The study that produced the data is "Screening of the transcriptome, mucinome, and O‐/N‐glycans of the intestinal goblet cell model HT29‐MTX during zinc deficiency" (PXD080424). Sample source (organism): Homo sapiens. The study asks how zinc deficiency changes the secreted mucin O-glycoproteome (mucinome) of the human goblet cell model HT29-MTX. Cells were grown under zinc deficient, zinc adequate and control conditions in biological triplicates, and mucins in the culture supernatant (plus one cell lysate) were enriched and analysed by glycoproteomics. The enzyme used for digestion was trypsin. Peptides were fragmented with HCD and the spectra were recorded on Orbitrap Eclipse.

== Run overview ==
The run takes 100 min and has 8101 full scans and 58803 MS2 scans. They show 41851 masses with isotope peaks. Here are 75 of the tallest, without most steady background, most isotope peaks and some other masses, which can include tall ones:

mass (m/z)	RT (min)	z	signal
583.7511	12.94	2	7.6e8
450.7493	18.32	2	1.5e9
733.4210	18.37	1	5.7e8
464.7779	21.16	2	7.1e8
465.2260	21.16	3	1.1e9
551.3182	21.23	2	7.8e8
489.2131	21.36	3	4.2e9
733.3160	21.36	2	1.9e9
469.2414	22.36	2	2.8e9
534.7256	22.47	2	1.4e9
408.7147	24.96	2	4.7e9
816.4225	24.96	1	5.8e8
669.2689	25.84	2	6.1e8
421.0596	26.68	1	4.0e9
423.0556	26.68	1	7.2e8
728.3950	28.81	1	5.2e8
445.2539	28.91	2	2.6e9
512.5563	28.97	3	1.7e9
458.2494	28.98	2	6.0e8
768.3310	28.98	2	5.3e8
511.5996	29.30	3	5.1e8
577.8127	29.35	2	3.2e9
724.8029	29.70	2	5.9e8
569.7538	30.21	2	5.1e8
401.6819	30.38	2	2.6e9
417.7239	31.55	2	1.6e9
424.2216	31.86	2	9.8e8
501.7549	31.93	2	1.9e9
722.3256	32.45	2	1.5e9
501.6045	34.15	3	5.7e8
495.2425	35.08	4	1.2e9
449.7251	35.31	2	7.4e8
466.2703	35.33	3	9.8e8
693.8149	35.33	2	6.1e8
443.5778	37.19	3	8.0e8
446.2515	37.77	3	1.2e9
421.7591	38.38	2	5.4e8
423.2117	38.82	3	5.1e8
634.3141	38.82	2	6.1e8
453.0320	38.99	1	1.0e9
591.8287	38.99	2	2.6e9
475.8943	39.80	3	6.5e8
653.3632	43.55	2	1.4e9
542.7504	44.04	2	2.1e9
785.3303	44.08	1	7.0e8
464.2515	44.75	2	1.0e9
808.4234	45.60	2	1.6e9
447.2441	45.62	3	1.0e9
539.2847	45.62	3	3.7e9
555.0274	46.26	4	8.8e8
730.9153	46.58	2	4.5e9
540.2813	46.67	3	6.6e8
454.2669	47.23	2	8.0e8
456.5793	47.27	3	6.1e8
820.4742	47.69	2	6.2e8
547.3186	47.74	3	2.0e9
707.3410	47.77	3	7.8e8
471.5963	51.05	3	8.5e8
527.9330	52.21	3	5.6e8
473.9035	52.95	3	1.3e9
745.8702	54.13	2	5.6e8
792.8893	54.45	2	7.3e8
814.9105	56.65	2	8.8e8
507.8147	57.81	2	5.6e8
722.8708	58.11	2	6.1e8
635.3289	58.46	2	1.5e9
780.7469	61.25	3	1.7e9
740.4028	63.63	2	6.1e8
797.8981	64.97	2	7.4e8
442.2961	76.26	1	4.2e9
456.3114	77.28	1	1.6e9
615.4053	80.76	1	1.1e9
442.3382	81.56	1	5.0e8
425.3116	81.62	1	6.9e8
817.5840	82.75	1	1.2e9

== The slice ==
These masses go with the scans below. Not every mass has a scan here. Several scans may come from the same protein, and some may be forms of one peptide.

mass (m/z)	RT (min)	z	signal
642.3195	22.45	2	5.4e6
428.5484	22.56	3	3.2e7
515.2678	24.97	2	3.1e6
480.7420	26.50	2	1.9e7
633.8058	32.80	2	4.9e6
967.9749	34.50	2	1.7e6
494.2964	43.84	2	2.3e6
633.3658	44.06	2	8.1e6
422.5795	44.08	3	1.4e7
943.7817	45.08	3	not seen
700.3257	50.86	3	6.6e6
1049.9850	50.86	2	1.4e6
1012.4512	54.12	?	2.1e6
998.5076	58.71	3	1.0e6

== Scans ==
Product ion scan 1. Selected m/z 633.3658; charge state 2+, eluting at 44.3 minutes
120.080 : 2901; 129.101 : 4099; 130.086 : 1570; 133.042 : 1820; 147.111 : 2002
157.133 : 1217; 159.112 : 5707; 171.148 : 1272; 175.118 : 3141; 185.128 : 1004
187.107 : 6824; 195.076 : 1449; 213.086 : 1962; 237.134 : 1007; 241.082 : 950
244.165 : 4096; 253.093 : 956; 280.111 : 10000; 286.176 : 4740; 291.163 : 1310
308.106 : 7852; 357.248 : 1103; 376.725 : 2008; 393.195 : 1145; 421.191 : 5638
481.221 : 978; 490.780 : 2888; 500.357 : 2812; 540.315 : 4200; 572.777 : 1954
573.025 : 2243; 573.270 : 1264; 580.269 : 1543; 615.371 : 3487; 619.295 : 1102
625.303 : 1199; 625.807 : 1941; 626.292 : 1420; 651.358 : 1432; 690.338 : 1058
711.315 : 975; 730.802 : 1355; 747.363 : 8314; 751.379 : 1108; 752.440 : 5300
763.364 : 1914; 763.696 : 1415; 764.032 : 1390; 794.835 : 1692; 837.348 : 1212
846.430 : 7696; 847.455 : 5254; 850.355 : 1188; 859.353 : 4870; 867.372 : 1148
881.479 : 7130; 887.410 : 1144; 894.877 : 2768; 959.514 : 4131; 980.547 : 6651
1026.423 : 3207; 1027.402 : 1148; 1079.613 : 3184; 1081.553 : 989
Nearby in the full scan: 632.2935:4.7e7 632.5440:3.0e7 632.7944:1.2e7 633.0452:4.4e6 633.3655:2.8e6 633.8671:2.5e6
Labelled peaks: [(159.112, "a2"), (175.118, "y1"), (187.107, "b2"), (286.176, "b3"), (376.725, "y6²⁺"), (490.780, "y8²⁺"), (500.357, "y4"), (540.315, "y9²⁺"), (615.371, "y5"), (651.358, "b6"), (752.440, "y6"), (881.479, "y7"), (980.547, "y8"), (1079.613, "y9")]
Top hit: SVVVEHDVLLR - 0.99
Source protein: Mucin-17 (MUC17, Q685J3)

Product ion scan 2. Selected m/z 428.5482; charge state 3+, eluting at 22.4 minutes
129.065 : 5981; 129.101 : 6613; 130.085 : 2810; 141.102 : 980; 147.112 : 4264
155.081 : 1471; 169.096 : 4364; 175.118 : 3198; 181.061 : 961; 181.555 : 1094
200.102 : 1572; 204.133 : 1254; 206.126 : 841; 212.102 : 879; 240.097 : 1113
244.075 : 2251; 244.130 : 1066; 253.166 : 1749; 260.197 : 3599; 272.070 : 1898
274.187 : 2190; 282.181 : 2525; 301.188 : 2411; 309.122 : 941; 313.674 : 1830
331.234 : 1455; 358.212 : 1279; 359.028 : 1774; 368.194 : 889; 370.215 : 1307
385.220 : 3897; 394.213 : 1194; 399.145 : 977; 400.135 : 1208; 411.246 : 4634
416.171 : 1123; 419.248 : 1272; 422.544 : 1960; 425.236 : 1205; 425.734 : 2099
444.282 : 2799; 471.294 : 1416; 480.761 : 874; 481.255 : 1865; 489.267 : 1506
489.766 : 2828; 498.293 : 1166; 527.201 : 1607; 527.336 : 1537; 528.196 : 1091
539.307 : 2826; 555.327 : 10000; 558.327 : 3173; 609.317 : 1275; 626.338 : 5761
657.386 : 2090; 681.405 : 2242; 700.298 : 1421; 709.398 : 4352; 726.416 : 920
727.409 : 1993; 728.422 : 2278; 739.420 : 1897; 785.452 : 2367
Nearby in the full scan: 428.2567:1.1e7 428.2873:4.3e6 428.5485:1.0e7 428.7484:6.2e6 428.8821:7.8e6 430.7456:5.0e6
Labelled peaks: [(175.118, "y1"), (206.126, "y3²⁺"), (272.070, "b2-NH3"), (274.187, "y2"), (313.674, "y5²⁺"), (370.215, "y6²⁺"), (394.213, "y3-NH3"), (399.145, "b3-H2O"), (411.246, "y3"), (422.544, "parent-H2O³⁺"), (425.236, "y7-H2O²⁺"), (425.734, "y7-NH3²⁺"), (489.267, "y8-H2O²⁺"), (489.766, "y8-NH3²⁺"), (527.201, "b4-H2O"), (539.307, "y4"), (609.317, "y5-NH3"), (626.338, "y5"), (739.420, "y6")]
Top hit: QC(+57.02)QQLSQHVR - 0.99
Source protein: Mucin-17 (MUC17, Q685J3)
Likely also present: LRDLGPGK, 2+, precursor 428.26. Ions: y1 147.112, y2 204.133, y3 301.188, b3 385.220, y5 471.294, b5 555.327, b7 709.398

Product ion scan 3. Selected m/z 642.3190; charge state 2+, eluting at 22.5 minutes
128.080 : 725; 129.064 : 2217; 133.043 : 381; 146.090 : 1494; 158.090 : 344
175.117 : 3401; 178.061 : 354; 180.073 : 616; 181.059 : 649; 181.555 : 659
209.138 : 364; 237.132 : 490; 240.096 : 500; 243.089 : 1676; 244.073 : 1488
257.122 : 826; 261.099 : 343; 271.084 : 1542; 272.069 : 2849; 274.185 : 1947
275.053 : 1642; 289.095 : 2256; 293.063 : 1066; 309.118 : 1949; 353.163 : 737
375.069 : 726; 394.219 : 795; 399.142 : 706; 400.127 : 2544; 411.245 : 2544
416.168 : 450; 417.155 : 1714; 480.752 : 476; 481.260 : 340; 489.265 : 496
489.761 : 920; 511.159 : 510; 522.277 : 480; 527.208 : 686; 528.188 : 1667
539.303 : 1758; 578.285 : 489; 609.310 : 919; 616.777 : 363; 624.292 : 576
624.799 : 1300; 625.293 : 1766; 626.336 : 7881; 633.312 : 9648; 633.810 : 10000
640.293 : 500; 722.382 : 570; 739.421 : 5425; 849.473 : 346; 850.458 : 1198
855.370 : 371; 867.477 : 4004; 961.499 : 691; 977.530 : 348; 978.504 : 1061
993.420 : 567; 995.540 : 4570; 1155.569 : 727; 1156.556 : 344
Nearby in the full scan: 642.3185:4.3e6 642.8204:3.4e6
The same neutral mass as scan 2, at another charge and at about the same time. The peaks in common include scan 2's y1, y2, y3, y4, y5 and y6.
Labelled peaks: [(133.043, "imm. C(cam)"), (158.090, "y1-NH3"), (175.117, "y1"), (209.138, "internal HV-CO"), (237.132, "internal HV"), (257.122, "internal QQ"), (261.099, "a2"), (271.084, "b2-H2O"), (272.069, "b2-NH3"), (274.185, "y2"), (289.095, "b2"), (394.219, "y3-NH3"), (399.142, "b3-H2O"), (400.127, "b3-NH3"), (411.245, "y3"), (417.155, "b3"), (489.265, "y8-H2O²⁺"), (489.761, "y8-NH3²⁺"), (522.277, "y4-NH3"), (527.208, "b4-H2O"), (528.188, "b4-NH3"), (539.303, "y4"), (578.285, "y9²⁺"), (609.310, "y5-NH3"), (626.336, "y5"), (633.312, "parent-H2O²⁺"), (633.810, "parent-NH3²⁺"), (640.293, "b5-H2O"), (722.382, "y6-NH3"), (739.421, "y6"), (849.473, "y7-H2O"), (850.458, "y7-NH3"), (855.370, "b7-H2O"), (867.477, "y7"), (977.530, "y8-H2O"), (978.504, "y8-NH3"), (993.420, "b8-NH3"), (995.540, "y8"), (1155.569, "y9")]
Top hit: QC(+57.02)QQLSQHVR - 0.99
Source protein: Mucin-17 (MUC17, Q685J3)

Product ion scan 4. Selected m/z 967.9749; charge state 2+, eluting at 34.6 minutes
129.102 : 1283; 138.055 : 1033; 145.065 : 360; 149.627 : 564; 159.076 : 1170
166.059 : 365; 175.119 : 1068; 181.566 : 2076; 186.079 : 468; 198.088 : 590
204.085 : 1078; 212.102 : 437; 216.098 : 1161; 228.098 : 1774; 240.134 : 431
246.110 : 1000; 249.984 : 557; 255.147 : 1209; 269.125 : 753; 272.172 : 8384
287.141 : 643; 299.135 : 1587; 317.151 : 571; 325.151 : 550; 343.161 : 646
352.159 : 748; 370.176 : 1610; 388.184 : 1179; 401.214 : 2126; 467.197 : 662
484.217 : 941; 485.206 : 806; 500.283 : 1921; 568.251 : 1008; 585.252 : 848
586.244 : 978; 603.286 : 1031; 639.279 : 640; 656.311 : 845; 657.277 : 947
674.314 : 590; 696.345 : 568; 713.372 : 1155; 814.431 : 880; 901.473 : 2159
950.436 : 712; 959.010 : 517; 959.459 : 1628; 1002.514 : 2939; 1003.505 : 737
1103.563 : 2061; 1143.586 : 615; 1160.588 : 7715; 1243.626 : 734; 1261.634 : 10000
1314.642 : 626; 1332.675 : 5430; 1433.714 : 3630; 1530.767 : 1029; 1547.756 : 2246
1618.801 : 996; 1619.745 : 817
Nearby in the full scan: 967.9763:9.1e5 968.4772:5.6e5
Labelled peaks: [(159.076, "b2"), (175.119, "y1"), (198.088, "internal NT-H2O"), (216.098, "internal NT"), (228.098, "b3-H2O"), (246.110, "b3"), (255.147, "y2-NH3"), (272.172, "y2"), (299.135, "b4-H2O"), (317.151, "b4"), (370.176, "b5-H2O"), (388.184, "b5"), (401.214, "y3"), (484.217, "b6-H2O"), (485.206, "b6-NH3"), (500.283, "y4"), (585.252, "b7-H2O"), (586.244, "b7-NH3"), (656.311, "b8-H2O"), (657.277, "b8-NH3"), (674.314, "b8"), (814.431, "y7"), (901.473, "y8"), (959.459, "parent-NH3²⁺"), (1002.514, "y9"), (1103.563, "y10"), (1160.588, "y11"), (1243.626, "y12-H2O"), (1261.634, "y12"), (1314.642, "y13-H2O"), (1332.675, "y13"), (1433.714, "y14"), (1547.756, "y15"), (1618.801, "y16")]
Top hit: TGSAANTATGTTSTNVVEPR - 0.99
Source protein: Mucin-17 (MUC17, Q685J3)

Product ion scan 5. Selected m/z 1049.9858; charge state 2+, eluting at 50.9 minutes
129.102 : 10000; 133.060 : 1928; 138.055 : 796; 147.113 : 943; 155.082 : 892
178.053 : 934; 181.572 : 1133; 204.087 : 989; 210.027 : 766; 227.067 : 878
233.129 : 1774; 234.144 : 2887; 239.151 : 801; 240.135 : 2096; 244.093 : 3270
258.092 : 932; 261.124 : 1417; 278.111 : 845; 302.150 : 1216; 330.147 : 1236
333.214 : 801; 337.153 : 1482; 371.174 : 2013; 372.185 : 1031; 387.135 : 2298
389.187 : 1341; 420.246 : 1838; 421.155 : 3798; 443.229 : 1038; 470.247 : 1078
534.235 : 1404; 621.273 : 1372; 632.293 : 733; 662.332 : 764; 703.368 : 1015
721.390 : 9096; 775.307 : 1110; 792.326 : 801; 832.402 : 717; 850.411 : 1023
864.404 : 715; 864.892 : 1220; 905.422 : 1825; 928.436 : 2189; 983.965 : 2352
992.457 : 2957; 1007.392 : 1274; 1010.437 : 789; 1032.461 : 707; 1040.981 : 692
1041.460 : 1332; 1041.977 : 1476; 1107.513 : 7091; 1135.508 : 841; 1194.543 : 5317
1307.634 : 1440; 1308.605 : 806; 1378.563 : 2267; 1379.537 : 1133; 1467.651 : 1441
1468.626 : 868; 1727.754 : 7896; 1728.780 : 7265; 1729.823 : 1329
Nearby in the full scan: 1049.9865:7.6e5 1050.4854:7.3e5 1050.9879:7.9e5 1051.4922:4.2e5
Labelled peaks: [(129.102, "y1-H2O"), (147.113, "y1"), (155.082, "internal PG"), (227.067, "b2-NH3"), (233.129, "internal PY-CO"), (234.144, "y2"), (244.093, "b2"), (258.092, "internal PC(+57.02)"), (261.124, "internal PY"), (302.150, "internal PGF"), (333.214, "y3"), (372.185, "b3"), (387.135, "internal PC(+57.02)E"), (420.246, "y4"), (421.155, "internal PYC(+57.02)"), (534.235, "internal PYC(+57.02)I"), (621.273, "internal PYC(+57.02)IS"), (632.293, "b5"), (703.368, "y7-H2O"), (721.390, "y7"), (775.307, "b6-NH3"), (792.326, "b6"), (864.404, "y15²⁺"), (905.422, "b7"), (928.436, "y16²⁺"), (983.965, "y17-NH3²⁺"), (992.457, "b8"), (1040.981, "parent-H2O²⁺"), (1041.460, "parent-NH3²⁺"), (1107.513, "y10"), (1194.543, "y11"), (1307.634, "y12"), (1378.563, "b11"), (1467.651, "y13"), (1727.754, "y15")]
Top hit: DQKPYC(+57.02)ISPC(+57.02)EPGFSVSK - 0.99
Source protein: Mucin-17 (MUC17, Q685J3)

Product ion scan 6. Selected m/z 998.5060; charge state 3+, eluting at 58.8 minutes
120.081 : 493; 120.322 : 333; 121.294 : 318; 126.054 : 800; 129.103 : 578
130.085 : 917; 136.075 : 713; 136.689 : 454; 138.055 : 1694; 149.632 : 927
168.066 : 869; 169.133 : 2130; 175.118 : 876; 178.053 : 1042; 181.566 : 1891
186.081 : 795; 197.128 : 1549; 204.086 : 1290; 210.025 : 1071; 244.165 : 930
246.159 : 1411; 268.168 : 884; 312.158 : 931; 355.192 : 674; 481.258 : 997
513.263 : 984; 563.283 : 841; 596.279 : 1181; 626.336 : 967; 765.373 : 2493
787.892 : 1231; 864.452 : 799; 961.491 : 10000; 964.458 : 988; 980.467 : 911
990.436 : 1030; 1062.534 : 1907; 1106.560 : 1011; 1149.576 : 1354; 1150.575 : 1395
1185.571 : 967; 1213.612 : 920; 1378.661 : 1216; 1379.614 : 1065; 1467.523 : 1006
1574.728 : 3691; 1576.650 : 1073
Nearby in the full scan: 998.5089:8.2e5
Labelled peaks: [(175.118, "y1"), (246.159, "y2"), (268.168, "internal PVA"), (312.158, "internal PVD"), (481.258, "y9²⁺"), (563.283, "y5"), (765.373, "y7"), (787.892, "y15²⁺"), (864.452, "y8"), (961.491, "y9"), (980.467, "y19-NH3²⁺"), (1062.534, "y10"), (1149.576, "y11"), (1150.575, "y11 isotope"), (1378.661, "y13")]
Top hit: TTPVASSAISTLSTTPVDNSTPVTTSTEAR selected as M+1 - 0.90
Source protein: Mucin-17 (MUC17, Q685J3)

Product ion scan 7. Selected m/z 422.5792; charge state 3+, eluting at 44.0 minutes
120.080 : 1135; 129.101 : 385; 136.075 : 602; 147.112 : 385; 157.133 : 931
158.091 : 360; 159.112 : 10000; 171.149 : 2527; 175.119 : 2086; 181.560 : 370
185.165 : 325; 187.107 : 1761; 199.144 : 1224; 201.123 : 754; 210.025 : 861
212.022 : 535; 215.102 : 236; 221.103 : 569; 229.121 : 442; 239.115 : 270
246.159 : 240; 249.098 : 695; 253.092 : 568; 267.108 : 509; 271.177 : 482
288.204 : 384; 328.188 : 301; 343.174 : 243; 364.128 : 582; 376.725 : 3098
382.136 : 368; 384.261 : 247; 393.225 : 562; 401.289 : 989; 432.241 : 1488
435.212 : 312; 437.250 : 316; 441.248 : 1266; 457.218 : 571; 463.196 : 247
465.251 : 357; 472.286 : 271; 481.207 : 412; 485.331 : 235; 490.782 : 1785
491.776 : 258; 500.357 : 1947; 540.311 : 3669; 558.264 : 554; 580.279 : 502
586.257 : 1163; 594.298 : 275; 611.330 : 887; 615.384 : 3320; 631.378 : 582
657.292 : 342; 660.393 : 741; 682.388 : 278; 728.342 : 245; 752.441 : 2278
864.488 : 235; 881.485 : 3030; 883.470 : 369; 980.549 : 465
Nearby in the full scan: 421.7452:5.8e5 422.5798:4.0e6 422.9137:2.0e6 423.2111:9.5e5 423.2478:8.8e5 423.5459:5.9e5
The same neutral mass as scan 1, in a different charge state and at about the same time. Recurring here: scan 1's y4, y5, y6, y6²⁺, y7, y8, y8²⁺ and y9²⁺.
Labelled peaks: [(158.091, "y1-NH3"), (159.112, "a2"), (171.149, "internal VV-CO"), (175.119, "y1"), (187.107, "b2"), (199.144, "internal VV"), (201.123, "internal VE-CO"), (215.102, "internal DV"), (229.121, "internal VE"), (239.115, "internal EH-CO"), (249.098, "internal EH-H2O"), (253.092, "internal HD"), (267.108, "internal EH"), (271.177, "y2-NH3"), (288.204, "y2"), (328.188, "internal VVE"), (364.128, "internal EHD-H2O"), (376.725, "y6²⁺"), (382.136, "internal EHD"), (384.261, "y3-NH3"), (401.289, "y3"), (432.241, "y7-H2O²⁺"), (441.248, "y7²⁺"), (481.207, "internal VEHD"), (490.782, "y8²⁺"), (500.357, "y4"), (540.311, "y9²⁺"), (615.384, "y5"), (752.441, "y6"), (881.485, "y7"), (980.549, "y8")]
Top hit: SVVVEHDVLLR - 0.99
Source protein: Mucin-17 (MUC17, Q685J3)

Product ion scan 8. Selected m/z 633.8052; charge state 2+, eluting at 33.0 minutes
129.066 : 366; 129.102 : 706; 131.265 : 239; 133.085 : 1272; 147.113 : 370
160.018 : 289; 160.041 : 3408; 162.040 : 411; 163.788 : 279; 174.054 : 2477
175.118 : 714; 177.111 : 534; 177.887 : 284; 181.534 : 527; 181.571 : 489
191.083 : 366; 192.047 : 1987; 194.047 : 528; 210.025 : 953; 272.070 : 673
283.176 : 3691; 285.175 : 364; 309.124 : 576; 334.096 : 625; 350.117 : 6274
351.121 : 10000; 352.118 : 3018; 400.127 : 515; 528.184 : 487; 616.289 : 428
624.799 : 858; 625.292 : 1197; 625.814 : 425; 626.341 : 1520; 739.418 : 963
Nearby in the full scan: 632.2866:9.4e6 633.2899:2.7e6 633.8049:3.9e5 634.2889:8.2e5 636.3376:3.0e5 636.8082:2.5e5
Against scan 2, the neutral mass is about 17.03 Da lighter. The peaks in common include that scan's y1, y5 and y6.
Labelled peaks: [(175.118, "y1"), (272.070, "b2"), (400.127, "b3"), (528.184, "b4"), (624.799, "parent-H2O²⁺"), (625.292, "parent-NH3²⁺"), (626.341, "y5"), (739.418, "y6")]
Top hit: (-17.03)-QC(+57.02)QQLSQHVR - 0.90
Source protein: Mucin-17 (MUC17, Q685J3)

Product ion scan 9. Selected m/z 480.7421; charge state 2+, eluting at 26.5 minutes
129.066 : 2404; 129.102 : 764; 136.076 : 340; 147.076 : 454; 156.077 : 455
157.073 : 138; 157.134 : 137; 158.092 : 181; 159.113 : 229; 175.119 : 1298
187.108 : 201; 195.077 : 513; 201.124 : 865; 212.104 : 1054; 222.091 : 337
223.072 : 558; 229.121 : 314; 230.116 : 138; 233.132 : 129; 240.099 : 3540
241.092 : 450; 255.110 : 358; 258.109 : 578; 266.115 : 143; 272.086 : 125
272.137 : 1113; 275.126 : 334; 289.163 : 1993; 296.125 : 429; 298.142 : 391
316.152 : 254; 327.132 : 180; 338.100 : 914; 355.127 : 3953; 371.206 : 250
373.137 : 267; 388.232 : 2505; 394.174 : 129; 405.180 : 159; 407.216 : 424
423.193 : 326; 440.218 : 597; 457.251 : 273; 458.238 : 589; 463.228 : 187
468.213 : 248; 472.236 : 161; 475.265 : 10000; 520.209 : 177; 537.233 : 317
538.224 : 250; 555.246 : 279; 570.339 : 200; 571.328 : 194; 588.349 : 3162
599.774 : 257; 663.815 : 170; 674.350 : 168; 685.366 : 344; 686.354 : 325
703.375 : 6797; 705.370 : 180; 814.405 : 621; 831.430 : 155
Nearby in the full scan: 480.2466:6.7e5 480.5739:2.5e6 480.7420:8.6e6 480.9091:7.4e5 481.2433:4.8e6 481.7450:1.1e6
Labelled peaks: [(158.092, "y1-NH3"), (159.113, "internal SV-CO"), (175.119, "y1"), (187.108, "internal SV"), (201.124, "internal LS"), (229.121, "internal DL"), (230.116, "a2"), (240.099, "b2-H2O"), (258.109, "b2"), (272.137, "y2-NH3"), (289.163, "y2"), (298.142, "internal DLS-H2O"), (316.152, "internal DLS"), (355.127, "b3-H2O"), (371.206, "y3-NH3"), (373.137, "b3"), (388.232, "y3"), (407.216, "y7-H2O²⁺"), (457.251, "y4-H2O"), (458.238, "y4-NH3"), (468.213, "b4-H2O"), (475.265, "y4"), (555.246, "b5-H2O"), (570.339, "y5-H2O"), (571.328, "y5-NH3"), (588.349, "y5"), (685.366, "y6-H2O"), (686.354, "y6-NH3"), (703.375, "y6"), (814.405, "y7-NH3"), (831.430, "y7")]
Top hit: EQDLSVNR - 0.99
Source protein: Mucin-17 (MUC17, Q685J3)

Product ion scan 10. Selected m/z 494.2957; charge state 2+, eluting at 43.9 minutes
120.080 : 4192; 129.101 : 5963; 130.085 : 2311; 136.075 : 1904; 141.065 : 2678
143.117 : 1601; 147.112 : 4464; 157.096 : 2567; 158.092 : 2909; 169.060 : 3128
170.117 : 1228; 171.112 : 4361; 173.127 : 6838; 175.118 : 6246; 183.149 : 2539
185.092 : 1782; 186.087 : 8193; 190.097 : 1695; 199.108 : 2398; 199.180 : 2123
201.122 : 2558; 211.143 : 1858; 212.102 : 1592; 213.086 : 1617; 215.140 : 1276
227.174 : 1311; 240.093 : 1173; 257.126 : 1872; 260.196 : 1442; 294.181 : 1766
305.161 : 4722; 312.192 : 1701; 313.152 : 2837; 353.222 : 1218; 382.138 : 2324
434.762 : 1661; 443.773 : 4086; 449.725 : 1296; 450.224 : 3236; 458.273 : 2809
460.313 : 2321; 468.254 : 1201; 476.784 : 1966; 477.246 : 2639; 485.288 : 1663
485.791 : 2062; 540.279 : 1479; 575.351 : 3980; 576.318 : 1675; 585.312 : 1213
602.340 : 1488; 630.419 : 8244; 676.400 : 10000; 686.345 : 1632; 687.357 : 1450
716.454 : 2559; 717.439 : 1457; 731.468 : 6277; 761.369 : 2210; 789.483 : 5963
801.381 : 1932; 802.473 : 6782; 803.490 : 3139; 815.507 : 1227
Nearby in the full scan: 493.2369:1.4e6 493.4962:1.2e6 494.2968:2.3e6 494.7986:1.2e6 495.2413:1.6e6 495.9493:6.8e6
Labelled peaks: [(158.092, "y1-NH3"), (171.112, "a2"), (175.118, "y1"), (199.108, "b2"), (294.181, "b3-H2O"), (312.192, "b3"), (434.762, "y8-H2O²⁺"), (443.773, "y8²⁺"), (485.288, "parent-H2O²⁺"), (575.351, "y5"), (676.400, "y6"), (789.483, "y7")]
Top hit: TPLTSITVR - 0.90
Source protein: Mucin-17 (MUC17, Q685J3)

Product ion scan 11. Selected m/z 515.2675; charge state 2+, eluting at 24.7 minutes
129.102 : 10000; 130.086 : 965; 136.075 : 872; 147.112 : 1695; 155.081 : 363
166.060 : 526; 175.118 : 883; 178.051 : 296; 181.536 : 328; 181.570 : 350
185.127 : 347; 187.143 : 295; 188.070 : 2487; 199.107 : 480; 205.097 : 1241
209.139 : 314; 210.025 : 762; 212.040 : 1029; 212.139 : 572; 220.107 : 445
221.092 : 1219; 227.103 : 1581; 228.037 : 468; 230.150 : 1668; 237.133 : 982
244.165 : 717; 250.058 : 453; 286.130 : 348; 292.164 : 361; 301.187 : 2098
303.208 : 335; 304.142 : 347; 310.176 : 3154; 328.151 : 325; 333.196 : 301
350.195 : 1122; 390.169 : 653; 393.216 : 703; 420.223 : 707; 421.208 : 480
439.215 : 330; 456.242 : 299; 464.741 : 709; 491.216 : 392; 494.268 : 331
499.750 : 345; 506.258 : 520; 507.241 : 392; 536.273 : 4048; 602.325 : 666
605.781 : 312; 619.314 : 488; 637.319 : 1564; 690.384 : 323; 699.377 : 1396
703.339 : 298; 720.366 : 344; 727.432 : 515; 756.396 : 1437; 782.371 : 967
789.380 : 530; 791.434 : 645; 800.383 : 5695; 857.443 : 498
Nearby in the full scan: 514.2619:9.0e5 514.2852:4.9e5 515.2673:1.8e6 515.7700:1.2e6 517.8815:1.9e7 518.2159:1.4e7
Labelled peaks: [(129.102, "y1-H2O"), (130.086, "y1-NH3"), (136.075, "imm. Y"), (147.112, "y1"), (212.139, "b2-H2O"), (230.150, "b2"), (292.164, "y2-H2O"), (310.176, "y2"), (328.151, "internal TPE"), (390.169, "internal PEY"), (393.216, "b3"), (421.208, "y3-H2O"), (439.215, "y3"), (464.741, "y7²⁺"), (491.216, "internal YTPE"), (494.268, "b4"), (506.258, "parent-H2O²⁺"), (536.273, "y4"), (619.314, "y5-H2O"), (637.319, "y5"), (703.339, "b6-NH3"), (720.366, "b6"), (782.371, "y6-H2O"), (800.383, "y6")]
Top hit: TKYTPEYK - 0.99
Source protein: Mucin-17 (MUC17, Q685J3)
Likely also present: SSTGPGEQLR, 2+, precursor 516.26. Ions: y1 175.118, y5 602.325, y6 699.377, y7 756.396, y8 857.443

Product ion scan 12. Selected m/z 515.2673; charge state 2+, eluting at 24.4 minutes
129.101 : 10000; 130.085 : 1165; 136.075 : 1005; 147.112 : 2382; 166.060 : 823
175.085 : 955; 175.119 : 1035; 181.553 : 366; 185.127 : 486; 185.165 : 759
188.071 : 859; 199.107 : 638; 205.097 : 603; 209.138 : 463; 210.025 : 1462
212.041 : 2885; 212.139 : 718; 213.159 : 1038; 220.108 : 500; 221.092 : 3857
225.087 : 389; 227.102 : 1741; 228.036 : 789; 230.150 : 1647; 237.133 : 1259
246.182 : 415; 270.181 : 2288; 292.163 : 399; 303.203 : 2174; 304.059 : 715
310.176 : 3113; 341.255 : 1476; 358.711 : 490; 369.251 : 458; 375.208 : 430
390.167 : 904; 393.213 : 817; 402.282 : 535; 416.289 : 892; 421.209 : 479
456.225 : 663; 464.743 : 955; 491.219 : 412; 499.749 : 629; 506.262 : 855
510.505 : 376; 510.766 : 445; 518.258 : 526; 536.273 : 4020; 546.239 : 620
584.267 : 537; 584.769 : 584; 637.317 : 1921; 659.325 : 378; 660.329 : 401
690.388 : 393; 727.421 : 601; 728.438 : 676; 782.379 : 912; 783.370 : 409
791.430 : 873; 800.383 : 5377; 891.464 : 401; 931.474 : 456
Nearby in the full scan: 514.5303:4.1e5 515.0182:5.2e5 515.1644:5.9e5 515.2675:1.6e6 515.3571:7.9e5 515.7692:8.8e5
Same precursor as scan 11 and at about the same time. Shared peaks include scan 11's b2, b3, y1, y2, y4, y5, y6 and y7²⁺.
Labelled peaks: [(129.101, "y1-H2O"), (130.085, "y1-NH3"), (136.075, "imm. Y"), (147.112, "y1"), (212.139, "b2-H2O"), (230.150, "b2"), (292.163, "y2-H2O"), (310.176, "y2"), (390.167, "internal PEY"), (393.213, "b3"), (421.209, "y3-H2O"), (456.225, "y7-NH3²⁺"), (464.743, "y7²⁺"), (506.262, "parent-H2O²⁺"), (518.258, "y4-H2O"), (536.273, "y4"), (637.317, "y5"), (782.379, "y6-H2O"), (800.383, "y6")]
Top hit: TKYTPEYK - 0.99
Source protein: Mucin-17 (MUC17, Q685J3)

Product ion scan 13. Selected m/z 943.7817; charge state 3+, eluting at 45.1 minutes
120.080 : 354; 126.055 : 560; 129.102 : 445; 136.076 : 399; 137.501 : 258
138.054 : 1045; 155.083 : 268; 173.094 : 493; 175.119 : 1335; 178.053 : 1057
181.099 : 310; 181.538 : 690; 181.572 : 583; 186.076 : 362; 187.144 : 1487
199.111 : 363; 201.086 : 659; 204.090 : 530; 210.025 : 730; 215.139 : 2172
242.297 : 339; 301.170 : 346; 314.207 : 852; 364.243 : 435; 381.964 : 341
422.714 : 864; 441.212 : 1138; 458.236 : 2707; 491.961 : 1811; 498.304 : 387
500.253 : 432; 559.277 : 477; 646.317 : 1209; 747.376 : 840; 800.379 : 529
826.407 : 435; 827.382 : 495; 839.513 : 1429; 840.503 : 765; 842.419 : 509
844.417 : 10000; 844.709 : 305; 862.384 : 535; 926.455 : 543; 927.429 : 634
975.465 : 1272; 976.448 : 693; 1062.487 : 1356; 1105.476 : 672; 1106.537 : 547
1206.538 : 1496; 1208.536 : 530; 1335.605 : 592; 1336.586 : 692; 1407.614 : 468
Labelled peaks: [(155.083, "internal PG"), (173.094, "internal TA"), (175.119, "y1"), (181.099, "y3²⁺"), (187.144, "a2"), (201.086, "internal AE"), (215.139, "b2"), (314.207, "b3"), (422.714, "y8²⁺"), (441.212, "y4-NH3"), (458.236, "y4"), (559.277, "y5"), (646.317, "y6"), (747.376, "y7"), (826.407, "y8-H2O"), (827.382, "y8-NH3"), (844.417, "y8"), (975.465, "y9"), (1062.487, "y10"), (1206.538, "y12"), (1335.605, "y13")]
Top hit: TLVTTSTGTSSSPTTAEGSSMPTSTPGER selected as M+1 - 0.90
Source protein: Mucin-17 (MUC17, Q685J3)

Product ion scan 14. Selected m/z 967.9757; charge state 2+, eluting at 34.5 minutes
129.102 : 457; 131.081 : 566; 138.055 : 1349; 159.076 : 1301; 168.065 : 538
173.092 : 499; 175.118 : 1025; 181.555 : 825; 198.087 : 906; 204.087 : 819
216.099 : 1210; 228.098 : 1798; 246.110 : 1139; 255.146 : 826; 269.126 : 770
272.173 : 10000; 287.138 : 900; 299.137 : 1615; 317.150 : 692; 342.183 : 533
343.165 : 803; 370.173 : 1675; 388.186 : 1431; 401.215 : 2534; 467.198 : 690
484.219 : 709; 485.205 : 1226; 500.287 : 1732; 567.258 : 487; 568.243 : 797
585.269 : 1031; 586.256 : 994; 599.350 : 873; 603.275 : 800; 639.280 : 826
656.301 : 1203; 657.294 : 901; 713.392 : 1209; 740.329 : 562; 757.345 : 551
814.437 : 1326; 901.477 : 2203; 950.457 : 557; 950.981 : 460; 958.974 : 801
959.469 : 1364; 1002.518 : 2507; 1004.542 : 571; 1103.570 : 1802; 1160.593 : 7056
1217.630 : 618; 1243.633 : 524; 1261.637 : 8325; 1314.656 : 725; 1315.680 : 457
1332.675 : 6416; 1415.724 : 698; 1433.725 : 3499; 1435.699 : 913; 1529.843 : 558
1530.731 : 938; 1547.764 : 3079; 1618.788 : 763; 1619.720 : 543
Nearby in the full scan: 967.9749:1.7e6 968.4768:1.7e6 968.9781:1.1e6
The same precursor as scan 4 and at about the same time. Recurring here: that scan's y9, y10, y11, y12, y13, y14, y15 and y16.
Labelled peaks: [(131.081, "a2"), (159.076, "b2"), (173.092, "internal TA"), (175.118, "y1"), (198.087, "internal NT-H2O"), (216.099, "internal NT"), (228.098, "b3-H2O"), (246.110, "b3"), (255.146, "y2-NH3"), (272.173, "y2"), (299.137, "b4-H2O"), (317.150, "b4"), (370.173, "b5-H2O"), (388.186, "b5"), (401.215, "y3"), (484.219, "b6-H2O"), (485.205, "b6-NH3"), (500.287, "y4"), (585.269, "b7-H2O"), (586.256, "b7-NH3"), (599.350, "y5"), (603.275, "b7"), (656.301, "b8-H2O"), (657.294, "b8-NH3"), (713.392, "y6"), (757.345, "b9-H2O"), (814.437, "y7"), (901.477, "y8"), (958.974, "parent-H2O²⁺"), (959.469, "parent-NH3²⁺"), (1002.518, "y9"), (1103.570, "y10"), (1160.593, "y11"), (1243.633, "y12-H2O"), (1261.637, "y12"), (1314.656, "y13-H2O"), (1332.675, "y13"), (1415.724, "y14-H2O"), (1433.725, "y14"), (1530.731, "y15-NH3"), (1547.764, "y15"), (1618.788, "y16")]
Top hit: TGSAANTATGTTSTNVVEPR - 0.99
Source protein: Mucin-17 (MUC17, Q685J3)

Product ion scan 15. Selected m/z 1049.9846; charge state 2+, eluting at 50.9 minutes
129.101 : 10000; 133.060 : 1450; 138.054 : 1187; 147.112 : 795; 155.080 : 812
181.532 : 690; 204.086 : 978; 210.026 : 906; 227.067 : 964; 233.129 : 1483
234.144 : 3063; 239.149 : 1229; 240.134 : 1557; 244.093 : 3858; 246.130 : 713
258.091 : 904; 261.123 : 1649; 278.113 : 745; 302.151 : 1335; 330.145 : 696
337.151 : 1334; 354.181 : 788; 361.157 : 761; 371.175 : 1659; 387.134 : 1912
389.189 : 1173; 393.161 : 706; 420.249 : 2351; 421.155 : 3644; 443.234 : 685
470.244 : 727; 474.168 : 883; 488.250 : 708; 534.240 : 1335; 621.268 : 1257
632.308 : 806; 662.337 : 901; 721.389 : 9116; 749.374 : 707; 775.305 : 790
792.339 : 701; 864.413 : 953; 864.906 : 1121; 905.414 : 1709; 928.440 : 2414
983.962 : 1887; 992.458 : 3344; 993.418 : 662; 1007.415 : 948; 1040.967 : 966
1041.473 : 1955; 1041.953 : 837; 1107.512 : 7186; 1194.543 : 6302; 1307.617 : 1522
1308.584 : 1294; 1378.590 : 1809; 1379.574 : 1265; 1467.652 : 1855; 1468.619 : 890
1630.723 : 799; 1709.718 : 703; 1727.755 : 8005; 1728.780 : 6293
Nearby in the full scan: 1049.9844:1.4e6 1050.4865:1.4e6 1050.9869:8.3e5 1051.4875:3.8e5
Same precursor as scan 5 and at about the same time. The peaks in common include that scan's y4, y7, y10, y11, y12, y13, y15 and y16²⁺.
Labelled peaks: [(129.101, "y1-H2O"), (147.112, "y1"), (155.080, "internal PG"), (227.067, "b2-NH3"), (233.129, "internal PY-CO"), (234.144, "y2"), (244.093, "b2"), (258.091, "internal PC(+57.02)"), (261.123, "internal PY"), (302.151, "internal PGF"), (354.181, "b3-H2O"), (387.134, "internal PC(+57.02)E"), (420.249, "y4"), (421.155, "internal PYC(+57.02)"), (474.168, "internal SPC(+57.02)E"), (488.250, "internal PGFSV"), (534.240, "internal PYC(+57.02)I"), (621.268, "internal PYC(+57.02)IS"), (632.308, "b5"), (721.389, "y7"), (775.305, "b6-NH3"), (792.339, "b6"), (905.414, "b7"), (928.440, "y16²⁺"), (983.962, "y17-NH3²⁺"), (992.458, "b8"), (993.418, "y9-NH3"), (1040.967, "parent-H2O²⁺"), (1041.473, "parent-NH3²⁺"), (1107.512, "y10"), (1194.543, "y11"), (1307.617, "y12"), (1378.590, "b11"), (1467.652, "y13"), (1630.723, "y14"), (1727.755, "y15")]
Top hit: DQKPYC(+57.02)ISPC(+57.02)EPGFSVSK - 0.99
Source protein: Mucin-17 (MUC17, Q685J3)

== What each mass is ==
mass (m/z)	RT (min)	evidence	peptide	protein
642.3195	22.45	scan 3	QC(+57.02)QQLSQHVR	MUC17
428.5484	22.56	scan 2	QC(+57.02)QQLSQHVR	MUC17
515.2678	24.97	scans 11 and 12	TKYTPEYK	MUC17
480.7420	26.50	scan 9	EQDLSVNR	MUC17
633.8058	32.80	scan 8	(-17.03)-QC(+57.02)QQLSQHVR	MUC17
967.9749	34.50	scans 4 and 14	TGSAANTATGTTSTNVVEPR	MUC17
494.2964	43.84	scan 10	TPLTSITVR	MUC17
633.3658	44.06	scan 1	SVVVEHDVLLR	MUC17
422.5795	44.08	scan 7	SVVVEHDVLLR	MUC17
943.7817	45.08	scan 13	TLVTTSTGTSSSPTTAEGSSMPTSTPGER selected as M+1	MUC17
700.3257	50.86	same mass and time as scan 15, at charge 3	DQKPYC(+57.02)ISPC(+57.02)EPGFSVSK	MUC17
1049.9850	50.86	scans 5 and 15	DQKPYC(+57.02)ISPC(+57.02)EPGFSVSK	MUC17
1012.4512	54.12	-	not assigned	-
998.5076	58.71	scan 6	TTPVASSAISTLSTTPVDNSTPVTTSTEAR selected as M+1	MUC17

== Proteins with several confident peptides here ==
- Scans 1, 2, 3, 4, 5, 6, 7, 8, 9, 10, 11, 12, 13, 14 and 15: 9 peptides of Mucin-17 (MUC17, Q685J3). These scans cover residues 26-33, 51-80, 1690-1728, 2662-2690, 4244-4262 and 4334-4351 of its 4493 residues.